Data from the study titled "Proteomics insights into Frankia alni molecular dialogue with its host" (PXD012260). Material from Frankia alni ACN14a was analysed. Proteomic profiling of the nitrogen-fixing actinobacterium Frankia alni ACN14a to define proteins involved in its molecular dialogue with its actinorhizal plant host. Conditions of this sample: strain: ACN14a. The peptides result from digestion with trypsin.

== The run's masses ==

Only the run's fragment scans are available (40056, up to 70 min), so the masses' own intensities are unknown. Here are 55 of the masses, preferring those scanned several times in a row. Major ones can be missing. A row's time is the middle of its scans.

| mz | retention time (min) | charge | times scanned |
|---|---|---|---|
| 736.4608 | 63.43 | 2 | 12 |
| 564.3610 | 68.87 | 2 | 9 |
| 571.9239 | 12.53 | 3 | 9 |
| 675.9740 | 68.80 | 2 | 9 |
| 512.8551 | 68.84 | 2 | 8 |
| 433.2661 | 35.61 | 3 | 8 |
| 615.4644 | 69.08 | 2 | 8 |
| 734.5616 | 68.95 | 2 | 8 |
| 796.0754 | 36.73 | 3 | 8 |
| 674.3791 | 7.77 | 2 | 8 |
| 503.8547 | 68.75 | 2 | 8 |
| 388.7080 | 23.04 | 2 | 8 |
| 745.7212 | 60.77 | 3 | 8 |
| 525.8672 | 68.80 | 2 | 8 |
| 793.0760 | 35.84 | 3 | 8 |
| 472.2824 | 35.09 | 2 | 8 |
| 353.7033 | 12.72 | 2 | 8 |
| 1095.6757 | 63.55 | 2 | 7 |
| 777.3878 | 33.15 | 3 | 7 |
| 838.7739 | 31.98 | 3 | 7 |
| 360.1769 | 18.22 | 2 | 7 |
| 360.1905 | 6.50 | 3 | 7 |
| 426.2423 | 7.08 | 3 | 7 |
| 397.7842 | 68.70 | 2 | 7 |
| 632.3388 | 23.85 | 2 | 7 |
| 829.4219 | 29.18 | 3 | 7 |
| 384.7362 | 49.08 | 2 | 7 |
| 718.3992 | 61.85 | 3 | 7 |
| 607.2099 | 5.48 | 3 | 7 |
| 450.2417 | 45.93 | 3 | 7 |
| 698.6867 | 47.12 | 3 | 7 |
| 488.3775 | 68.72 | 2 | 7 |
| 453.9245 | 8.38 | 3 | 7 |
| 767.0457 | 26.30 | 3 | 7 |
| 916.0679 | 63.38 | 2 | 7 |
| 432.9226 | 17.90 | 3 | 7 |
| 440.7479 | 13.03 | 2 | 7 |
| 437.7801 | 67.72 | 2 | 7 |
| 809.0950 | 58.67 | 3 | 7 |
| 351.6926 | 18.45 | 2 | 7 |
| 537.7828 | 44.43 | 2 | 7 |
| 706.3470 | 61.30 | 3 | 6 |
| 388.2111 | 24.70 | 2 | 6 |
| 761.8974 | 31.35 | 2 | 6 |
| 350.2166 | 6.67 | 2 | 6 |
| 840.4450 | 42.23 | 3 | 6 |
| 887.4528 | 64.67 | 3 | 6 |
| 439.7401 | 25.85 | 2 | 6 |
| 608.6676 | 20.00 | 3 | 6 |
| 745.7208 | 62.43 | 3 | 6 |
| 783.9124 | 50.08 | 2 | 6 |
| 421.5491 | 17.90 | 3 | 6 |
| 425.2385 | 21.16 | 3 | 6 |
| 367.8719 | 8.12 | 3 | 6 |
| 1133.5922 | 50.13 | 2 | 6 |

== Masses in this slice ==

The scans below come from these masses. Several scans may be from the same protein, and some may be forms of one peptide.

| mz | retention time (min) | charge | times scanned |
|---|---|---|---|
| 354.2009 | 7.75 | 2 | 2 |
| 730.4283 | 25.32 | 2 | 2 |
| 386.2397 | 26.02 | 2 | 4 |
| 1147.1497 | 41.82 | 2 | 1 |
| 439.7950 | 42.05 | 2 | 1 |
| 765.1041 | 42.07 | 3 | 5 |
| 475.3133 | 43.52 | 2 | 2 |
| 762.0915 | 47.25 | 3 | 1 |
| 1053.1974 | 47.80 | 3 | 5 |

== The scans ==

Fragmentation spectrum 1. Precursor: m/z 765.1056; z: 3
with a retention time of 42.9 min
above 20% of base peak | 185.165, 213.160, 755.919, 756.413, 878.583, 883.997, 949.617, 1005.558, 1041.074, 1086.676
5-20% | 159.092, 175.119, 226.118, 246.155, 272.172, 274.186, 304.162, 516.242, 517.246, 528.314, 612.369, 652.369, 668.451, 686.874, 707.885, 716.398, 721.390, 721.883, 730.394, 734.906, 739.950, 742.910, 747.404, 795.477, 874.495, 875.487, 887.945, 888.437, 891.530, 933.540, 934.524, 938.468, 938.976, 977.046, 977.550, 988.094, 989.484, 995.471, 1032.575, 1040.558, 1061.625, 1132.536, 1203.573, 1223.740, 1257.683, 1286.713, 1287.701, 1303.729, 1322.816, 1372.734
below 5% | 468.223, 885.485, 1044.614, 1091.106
Potential peptides:
  LVAGSVC(cam)QGVVHHAPLPVVVVR [99%]
Protein: Stress-inducible protein putative adenine nucleotide-binding domain (FRAAL4243, Q0RHY8)
Peak labels: y20++ 1041.074 | a2 185.165 | y8 878.583 | b2 213.160 | y9 949.617 | y16++ 883.997 | y19++ 1005.558 | y10 1086.676 | y1 175.119 | y11 1223.740 | y18++ M+1 977.550 | y6 668.451 | y17++ 933.540 | y18++ 977.046 | y14++ 739.950 | y11++ 612.369 | y16-NH3++ 875.487 | y12 1322.816 | y20-NH3++ 1032.575 | y2 274.186 | y15-NH3++ 795.477

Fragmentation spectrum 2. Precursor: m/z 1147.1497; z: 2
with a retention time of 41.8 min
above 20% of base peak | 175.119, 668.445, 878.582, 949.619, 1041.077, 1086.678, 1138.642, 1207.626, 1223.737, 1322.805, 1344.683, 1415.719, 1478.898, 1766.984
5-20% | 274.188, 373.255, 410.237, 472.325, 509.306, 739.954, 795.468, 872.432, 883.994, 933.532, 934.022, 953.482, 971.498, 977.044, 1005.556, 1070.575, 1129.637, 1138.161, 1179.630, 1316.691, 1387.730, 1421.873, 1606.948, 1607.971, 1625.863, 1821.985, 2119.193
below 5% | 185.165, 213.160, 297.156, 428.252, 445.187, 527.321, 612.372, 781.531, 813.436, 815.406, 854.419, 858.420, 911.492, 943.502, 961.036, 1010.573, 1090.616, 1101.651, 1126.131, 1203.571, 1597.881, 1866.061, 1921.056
Same neutral mass as scan 1, in a different charge state. The peaks in common include scan 1's y11++, y12, y14++, y16++, y17++, y18++, y19++ and y20++.
Potential peptides:
  LVAGSVC(cam)QGVVHHAPLPVVVVR [99%]
Protein: Stress-inducible protein putative adenine nucleotide-binding domain (FRAAL4243, Q0RHY8)
Peak labels: y8 878.582 | y9 949.619 | y11 1223.737 | y10 1086.678 | b14 1415.719 | y12 1322.805 | b13 1344.683 | parent-NH3++ 1138.642 | b12 1207.626 | y20++ 1041.077 | y6 668.445 | y14 1478.898 | y1 175.119 | y16 1766.984 | y16++ 883.994 | y19++ 1005.556 | b16 1625.863 | parent-H2O++ 1138.161 | a13 1316.691 | b10 971.498 | a12 1179.630 | y3 373.255 | b21 2119.193 | y4 472.325 | b11 1070.575 | y15 1606.948 | y17++ 933.532 | y13 1421.873 | a14 1387.730 | b9 872.432 | y2 274.188 | y14++ 739.954 | y18++ 977.044 | b10-H2O 953.482 | b6-H2O 509.306 | b5-H2O 410.237 | y15-NH3++ 795.468 | b18 1821.985 | y21++ 1090.616 | b5 428.252 | a2 185.165 | b19++ 961.036 | y11++ 612.372 | internal VC(cam)QG 445.187 | a10 943.502 | b2 213.160 | b8 815.406 | b6 527.321 | b20++ 1010.573 | b19 1921.056 | b16++ 813.436 | b18++ 911.492 | b9-H2O 854.419 | y17 1866.061 | y7 781.531

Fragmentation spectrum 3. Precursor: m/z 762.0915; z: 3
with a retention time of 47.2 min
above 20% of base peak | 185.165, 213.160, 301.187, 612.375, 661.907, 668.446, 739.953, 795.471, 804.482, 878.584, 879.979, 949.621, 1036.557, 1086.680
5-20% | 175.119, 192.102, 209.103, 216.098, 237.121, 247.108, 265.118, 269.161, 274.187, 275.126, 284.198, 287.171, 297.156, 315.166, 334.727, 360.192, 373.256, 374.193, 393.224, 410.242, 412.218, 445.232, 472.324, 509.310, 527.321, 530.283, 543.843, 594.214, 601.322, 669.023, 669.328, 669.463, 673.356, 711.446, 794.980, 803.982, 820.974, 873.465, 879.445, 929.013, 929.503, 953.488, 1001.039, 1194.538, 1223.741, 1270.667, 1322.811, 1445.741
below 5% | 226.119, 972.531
Compared with scan 2, the neutral mass is about 9.03 Da lighter. The peaks in common include that scan's y6, y8, y9, y10, y11, y11++, y12 and y14++. Moved by the same mass, divided by the ion's charge: that scan's y17++ to 929.013, y18++ to 972.531, y19++ to 1001.039, y20++ to 1036.557.
Potential peptides:
  LVAGSVC(triox)QGVVHHAPLPVVVVR [90%]
Protein: Stress-inducible protein putative adenine nucleotide-binding domain (FRAAL4243, Q0RHY8)
Peak labels: y8 878.584 | a2 185.165 | y14++ 739.953 | b2 213.160 | y9 949.621 | y6 668.446 | y15-NH3++ 795.471 | y10 1086.680 | y12++ 661.907 | y11++ 612.375 | y15++ M+1 804.482 | y20++ 1036.557 | y1 175.119 | y15++ 803.982 | y10++ 543.843 | y11 1223.741 | y19++ 1001.039 | y12 1322.811 | y4 472.324 | y3 373.256 | internal HA 209.103 | y2 274.187 | internal VAGS 315.166 | y13++ 711.446 | internal HH 275.126 | internal VHHA 445.232 | internal GVVH 393.224 | b3 284.198 | y17++ 929.013 | internal VHH 374.193 | b5-H2O 410.242 | internal AGS 216.098 | y6++ 334.727 | b6 527.321 | b6-H2O 509.310 | y18++ 972.531

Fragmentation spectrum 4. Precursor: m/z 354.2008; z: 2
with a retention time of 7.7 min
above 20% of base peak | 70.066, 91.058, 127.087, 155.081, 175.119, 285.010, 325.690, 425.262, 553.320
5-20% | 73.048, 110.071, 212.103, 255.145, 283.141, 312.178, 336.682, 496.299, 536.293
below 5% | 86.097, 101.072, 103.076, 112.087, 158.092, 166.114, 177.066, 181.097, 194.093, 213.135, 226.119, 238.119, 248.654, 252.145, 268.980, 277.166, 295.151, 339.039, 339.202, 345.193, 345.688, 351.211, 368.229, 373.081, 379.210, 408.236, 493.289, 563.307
Potential peptides:
  GPGALHR [99%]
Protein: Stress-inducible protein putative adenine nucleotide-binding domain (FRAAL4243, Q0RHY8)
Peak labels: a2 127.087 | y5 553.320 | P immonium 70.066 | y6++ 325.690 | y1 175.119 | b2 155.081 | y3 425.262 | y4 496.299 | y2 312.178 | b3 212.103 | a4 255.145 | H immonium 110.071 | b4 283.141 | y5-NH3 536.293 | y5++ 277.166 | y2-NH3 295.151 | internal PGA 226.119 | R-NH3 immonium 112.087 | L/I immonium 86.097 | parent-NH3++ 345.688 | b3-H2O 194.093 | parent-H2O++ 345.193 | internal GALH 379.210 | y4++ 248.654 | internal PGAL 339.202 | y1-NH3 158.092 | y3-NH3 408.236

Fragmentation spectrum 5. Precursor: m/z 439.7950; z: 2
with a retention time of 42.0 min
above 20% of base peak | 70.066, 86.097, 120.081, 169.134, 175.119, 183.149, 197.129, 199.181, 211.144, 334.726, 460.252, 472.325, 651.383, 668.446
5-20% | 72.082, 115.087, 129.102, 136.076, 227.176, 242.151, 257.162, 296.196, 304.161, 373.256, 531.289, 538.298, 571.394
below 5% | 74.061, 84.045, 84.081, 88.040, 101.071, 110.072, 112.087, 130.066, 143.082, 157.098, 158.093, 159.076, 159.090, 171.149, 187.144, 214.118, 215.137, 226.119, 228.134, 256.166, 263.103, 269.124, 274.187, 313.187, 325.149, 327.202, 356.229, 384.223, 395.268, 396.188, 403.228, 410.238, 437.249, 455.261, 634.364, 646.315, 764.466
Compared with scan 2, the neutral mass is about 1414.71 Da lighter. Shared peaks include scan 2's y1, y2, y3, y4 and y6.
Potential peptides:
  PLPVVVVR [99%]
Protein: Stress-inducible protein putative adenine nucleotide-binding domain (FRAAL4243, Q0RHY8)
Peak labels: L/I immonium 86.097 | a2 183.149 | P immonium 70.066 | y6 668.446 | y4 472.325 | y6++ 334.726 | y1 175.119 | internal PV-CO 169.134 | b2 211.144 | internal PV 197.129 | y5 571.394 | V immonium 72.082 | y3 373.256 | internal PVV 296.196 | y2-NH3 257.162 | internal PVVV 395.268 | y2 274.187 | y1-NH3 158.093 | R-NH3 immonium 112.087 | y3-NH3 356.229

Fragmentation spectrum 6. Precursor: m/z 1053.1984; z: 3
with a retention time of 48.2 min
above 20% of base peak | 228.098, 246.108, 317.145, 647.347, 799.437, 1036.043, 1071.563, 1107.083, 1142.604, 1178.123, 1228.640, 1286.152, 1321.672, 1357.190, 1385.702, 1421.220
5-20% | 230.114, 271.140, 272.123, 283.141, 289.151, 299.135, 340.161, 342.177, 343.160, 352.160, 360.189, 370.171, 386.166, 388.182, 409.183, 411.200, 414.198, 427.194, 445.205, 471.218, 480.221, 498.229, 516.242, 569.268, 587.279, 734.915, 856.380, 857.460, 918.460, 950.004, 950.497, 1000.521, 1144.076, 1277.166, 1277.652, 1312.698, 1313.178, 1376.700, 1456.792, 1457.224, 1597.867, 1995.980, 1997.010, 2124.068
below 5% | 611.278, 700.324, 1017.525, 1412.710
Potential peptides:
  SSAAAGAADTAAAAATSVDERPVVVGVDGSAGSLR [99%]
Protein: Stress-inducible protein putative adenine nucleotide-binding domain (FRAAL4243, Q0RHY8)
Peak labels: y30++ 1385.702 | y28++ 1321.672 | y7 647.347 | y27++ 1286.152 | y16++ 799.437 | y24++ 1142.604 | y26++ 1228.640 | y25++ 1178.123 | y23++ 1107.083 | y31++ 1421.220 | y22++ 1071.563 | b3-H2O 228.098 | y21++ 1036.043 | y29++ 1357.190 | b4 317.145 | b3 246.108 | b6-H2O 427.194 | b4-H2O 299.135 | y20++ 1000.521 | b5 388.182 | b5-H2O 370.171 | b7 516.242 | b7-H2O 498.229 | y16 1597.867 | y27-NH3++ 1277.652 | b6 445.205 | b8-H2O 569.268 | y15++ 734.915 | internal AAAG 271.140 | internal GVD 272.123 | y19++ 950.004 | y30-H2O++ 1376.700 | a4 289.151 | internal SAA 230.114 | b8 587.279 | y10 918.460 | a5 360.189 | b11-H2O 856.380 | y31-NH3++ 1412.710 | y11 1017.525

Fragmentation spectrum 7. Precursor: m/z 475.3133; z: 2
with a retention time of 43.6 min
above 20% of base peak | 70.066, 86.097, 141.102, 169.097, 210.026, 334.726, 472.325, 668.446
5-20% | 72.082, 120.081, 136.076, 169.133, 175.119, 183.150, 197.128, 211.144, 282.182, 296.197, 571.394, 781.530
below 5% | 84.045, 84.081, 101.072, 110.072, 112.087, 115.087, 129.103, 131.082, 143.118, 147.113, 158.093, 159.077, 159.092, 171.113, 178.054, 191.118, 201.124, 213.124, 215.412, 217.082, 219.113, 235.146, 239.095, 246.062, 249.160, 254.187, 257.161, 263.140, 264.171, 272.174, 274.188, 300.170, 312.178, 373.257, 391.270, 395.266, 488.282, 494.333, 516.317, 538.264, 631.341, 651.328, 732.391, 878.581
Relative to scan 5, this peptide measures about 71.04 Da heavier. Shared peaks include that scan's y1, y2, y3, y4, y5, y6 and y6++. Shifted by that mass: scan 5's b2 to 282.182 (b3 here).
Potential peptides:
  APLPVVVVR [99%]
Protein: Stress-inducible protein putative adenine nucleotide-binding domain (FRAAL4243, Q0RHY8)
Peak labels: y6 668.446 | b2 169.097 | L/I immonium 86.097 | y6++ 334.726 | a2 141.102 | P immonium 70.066 | y4 472.325 | internal PL-CO 183.150 | y1 175.119 | y7 781.530 | internal PV-CO 169.133 | V immonium 72.082 | internal PV 197.128 | y5 571.394 | internal PL 211.144 | b3 282.182 | internal PVV 296.197 | internal PVVV 395.266 | y3 373.257 | b3-H2O 264.171 | a3 254.187 | y2 274.188 | y1-NH3 158.093 | y2-NH3 257.161 | y7++ 391.270 | internal PVVVV 494.333 | y8 878.581 | R-NH3 immonium 112.087

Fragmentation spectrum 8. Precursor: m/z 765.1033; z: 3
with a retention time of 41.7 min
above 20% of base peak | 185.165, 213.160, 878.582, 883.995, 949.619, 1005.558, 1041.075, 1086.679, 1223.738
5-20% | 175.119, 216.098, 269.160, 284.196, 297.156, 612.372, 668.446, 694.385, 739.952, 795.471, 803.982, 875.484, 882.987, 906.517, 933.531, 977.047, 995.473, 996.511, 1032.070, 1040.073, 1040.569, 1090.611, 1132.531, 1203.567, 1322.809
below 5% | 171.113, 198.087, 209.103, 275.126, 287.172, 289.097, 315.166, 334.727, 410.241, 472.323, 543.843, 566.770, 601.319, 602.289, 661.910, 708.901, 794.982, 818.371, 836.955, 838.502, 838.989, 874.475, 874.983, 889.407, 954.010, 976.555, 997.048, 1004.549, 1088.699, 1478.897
Same neutral mass as scan 2, at another charge and at about the same time. The peaks in common include scan 2's y14, y14++, y16++, y17++, y18++, y19++, y20++ and y21++.
Potential peptides:
  LVAGSVC(cam)QGVVHHAPLPVVVVR [99%]
Protein: Stress-inducible protein putative adenine nucleotide-binding domain (FRAAL4243, Q0RHY8)
Peak labels: y20++ 1041.075 | a2 185.165 | y8 878.582 | b2 213.160 | y16++ 883.995 | y9 949.619 | y19++ 1005.558 | y10 1086.679 | y11 1223.738 | y6 668.446 | y17++ 933.531 | y18++ 977.047 | y14++ 739.952 | y15-NH3++ 795.471 | y1 175.119 | y12 1322.809 | y11++ 612.372 | y16-NH3++ 875.484 | y20-H2O++ 1032.070 | internal AGS 216.098 | y21++ 1090.611 | y20+++ 694.385 | y15++ 803.982 | b3 284.196 | internal HA 209.103 | y10++ 543.843 | b5-H2O 410.241 | y19-NH3++ 997.048 | internal HH 275.126 | y14 1478.897 | y6++ 334.727 | internal VA 171.113 | internal AGS-H2O 198.087 | y4 472.323 | y12++ 661.910 | internal C(cam)Q 289.097 | internal VAGS 315.166

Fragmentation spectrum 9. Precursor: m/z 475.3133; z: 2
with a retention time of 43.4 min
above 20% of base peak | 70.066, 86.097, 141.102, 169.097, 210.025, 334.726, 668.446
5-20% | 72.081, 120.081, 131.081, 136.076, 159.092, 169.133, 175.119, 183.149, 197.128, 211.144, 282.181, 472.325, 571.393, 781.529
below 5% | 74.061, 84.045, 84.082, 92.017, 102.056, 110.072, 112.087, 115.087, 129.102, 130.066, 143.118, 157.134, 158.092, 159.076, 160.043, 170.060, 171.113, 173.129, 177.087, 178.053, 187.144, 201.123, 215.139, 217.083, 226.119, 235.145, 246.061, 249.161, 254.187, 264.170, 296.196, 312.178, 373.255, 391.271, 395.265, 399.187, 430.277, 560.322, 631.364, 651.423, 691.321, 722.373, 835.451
The same precursor as scan 7 and at about the same time. Recurring here: that scan's y1, y3, y4, y5, y6, y6++, y7 and y7++.
Potential peptides:
  APLPVVVVR [99%]
Protein: Stress-inducible protein putative adenine nucleotide-binding domain (FRAAL4243, Q0RHY8)
Peak labels: y6 668.446 | b2 169.097 | L/I immonium 86.097 | y6++ 334.726 | P immonium 70.066 | a2 141.102 | y4 472.325 | internal PL-CO 183.149 | y1 175.119 | y7 781.529 | V immonium 72.081 | internal PV-CO 169.133 | internal PV 197.128 | internal PL 211.144 | y5 571.393 | b3 282.181 | y3 373.255 | internal PVV 296.196 | internal PVVV 395.265 | y6-NH3 651.423 | y7++ 391.271 | a3 254.187 | R-NH3 immonium 112.087 | y1-NH3 158.092 | b3-H2O 264.170

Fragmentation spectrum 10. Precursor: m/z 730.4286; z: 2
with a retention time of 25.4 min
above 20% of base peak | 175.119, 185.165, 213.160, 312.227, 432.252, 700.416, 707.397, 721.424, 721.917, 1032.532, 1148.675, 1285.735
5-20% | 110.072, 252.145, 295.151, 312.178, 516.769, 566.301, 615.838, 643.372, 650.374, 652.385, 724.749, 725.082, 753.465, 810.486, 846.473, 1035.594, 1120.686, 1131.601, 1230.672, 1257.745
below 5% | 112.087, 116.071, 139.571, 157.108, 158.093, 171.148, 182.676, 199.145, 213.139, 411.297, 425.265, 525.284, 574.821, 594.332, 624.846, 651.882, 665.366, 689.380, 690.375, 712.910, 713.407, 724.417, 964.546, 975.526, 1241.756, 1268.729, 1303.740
Compared with scan 4, this peptide measures about 752.46 Da heavier. Shared peaks include that scan's y1, y2 and y3. Shifted by that mass: that scan's b4 to 1035.594 (b11 here).
Potential peptides:
  LVVVGERGPGALHR [99%]
Protein: Stress-inducible protein putative adenine nucleotide-binding domain (FRAAL4243, Q0RHY8)
Peak labels: y1 175.119 | parent-NH3++ 721.917 | b13 1285.735 | b2 213.160 | parent-H2O++ 721.424 | y10-NH3 1032.532 | y8++ 432.252 | b3 312.227 | y7 707.397 | b12 1148.675 | a2 185.165 | y11-NH3 1131.601 | H immonium 110.072 | a13 1257.745 | b7 753.465 | y12-NH3++ 615.838 | y12-NH3 1230.672 | y6 650.374 | a12 1120.686 | y2 312.178 | y11-NH3++ 566.301 | y8-NH3 846.473 | b13++ 643.372 | y2-NH3 295.151 | b11 1035.594 | b8 810.486 | y10-NH3++ 516.769 | y1-H2O 157.108 | y1-NH3 158.093 | y3 425.265 | internal VV-CO 171.148 | R-NH3 immonium 112.087 | y10++ 525.284 | y13-NH3++ 665.366 | y11++ 574.821 | b4 411.297 | internal VV 199.145 | y7-NH3 690.375

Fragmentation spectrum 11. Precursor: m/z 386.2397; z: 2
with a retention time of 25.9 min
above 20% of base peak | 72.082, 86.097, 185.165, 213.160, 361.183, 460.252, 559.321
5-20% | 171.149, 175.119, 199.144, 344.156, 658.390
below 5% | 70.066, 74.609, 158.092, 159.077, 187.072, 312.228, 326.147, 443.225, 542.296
Relative to scan 10, this peptide measures about 688.38 Da lighter. Recurring here: that scan's b2, b3 and y1.
Potential peptides:
  LVVVGER [99%]
Protein: Stress-inducible protein putative adenine nucleotide-binding domain (FRAAL4243, Q0RHY8)
Peak labels: a2 185.165 | y5 559.321 | L/I immonium 86.097 | b2 213.160 | V immonium 72.082 | y4 460.252 | y3 361.183 | y1 175.119 | internal VV-CO 171.149 | y3-NH3 344.156 | internal VV 199.144 | y6 658.390 | y4-NH3 443.225 | y1-NH3 158.092 | b3 312.228 | y5-NH3 542.296 | internal GE 187.072 | internal GE-CO 159.077

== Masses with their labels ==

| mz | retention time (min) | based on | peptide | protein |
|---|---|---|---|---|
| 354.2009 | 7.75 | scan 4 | GPGALHR | Stress-inducible protein putative adenine nucleotide-binding domain (Q0RHY8) |
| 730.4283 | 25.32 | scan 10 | LVVVGERGPGALHR | Stress-inducible protein putative adenine nucleotide-binding domain (Q0RHY8) |
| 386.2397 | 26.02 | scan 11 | LVVVGER | Stress-inducible protein putative adenine nucleotide-binding domain (Q0RHY8) |
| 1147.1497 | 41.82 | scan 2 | LVAGSVC(cam)QGVVHHAPLPVVVVR | Stress-inducible protein putative adenine nucleotide-binding domain (Q0RHY8) |
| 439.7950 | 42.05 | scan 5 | PLPVVVVR | Stress-inducible protein putative adenine nucleotide-binding domain (Q0RHY8) |
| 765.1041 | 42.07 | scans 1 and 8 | LVAGSVC(cam)QGVVHHAPLPVVVVR | Stress-inducible protein putative adenine nucleotide-binding domain (Q0RHY8) |
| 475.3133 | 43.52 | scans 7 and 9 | APLPVVVVR | Stress-inducible protein putative adenine nucleotide-binding domain (Q0RHY8) |
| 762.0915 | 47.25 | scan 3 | LVAGSVC(triox)QGVVHHAPLPVVVVR | Stress-inducible protein putative adenine nucleotide-binding domain (Q0RHY8) |
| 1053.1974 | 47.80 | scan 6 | SSAAAGAADTAAAAATSVDERPVVVGVDGSAGSLR | Stress-inducible protein putative adenine nucleotide-binding domain (Q0RHY8) |

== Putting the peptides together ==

- Scans 1, 2, 3, 4, 5, 6, 7, 8, 9, 10 and 11: 7 peptides of Stress-inducible protein putative adenine nucleotide-binding domain (FRAAL4243, Q0RHY8). These scans cover residues 101-136 and 142-176 of its 300 residues.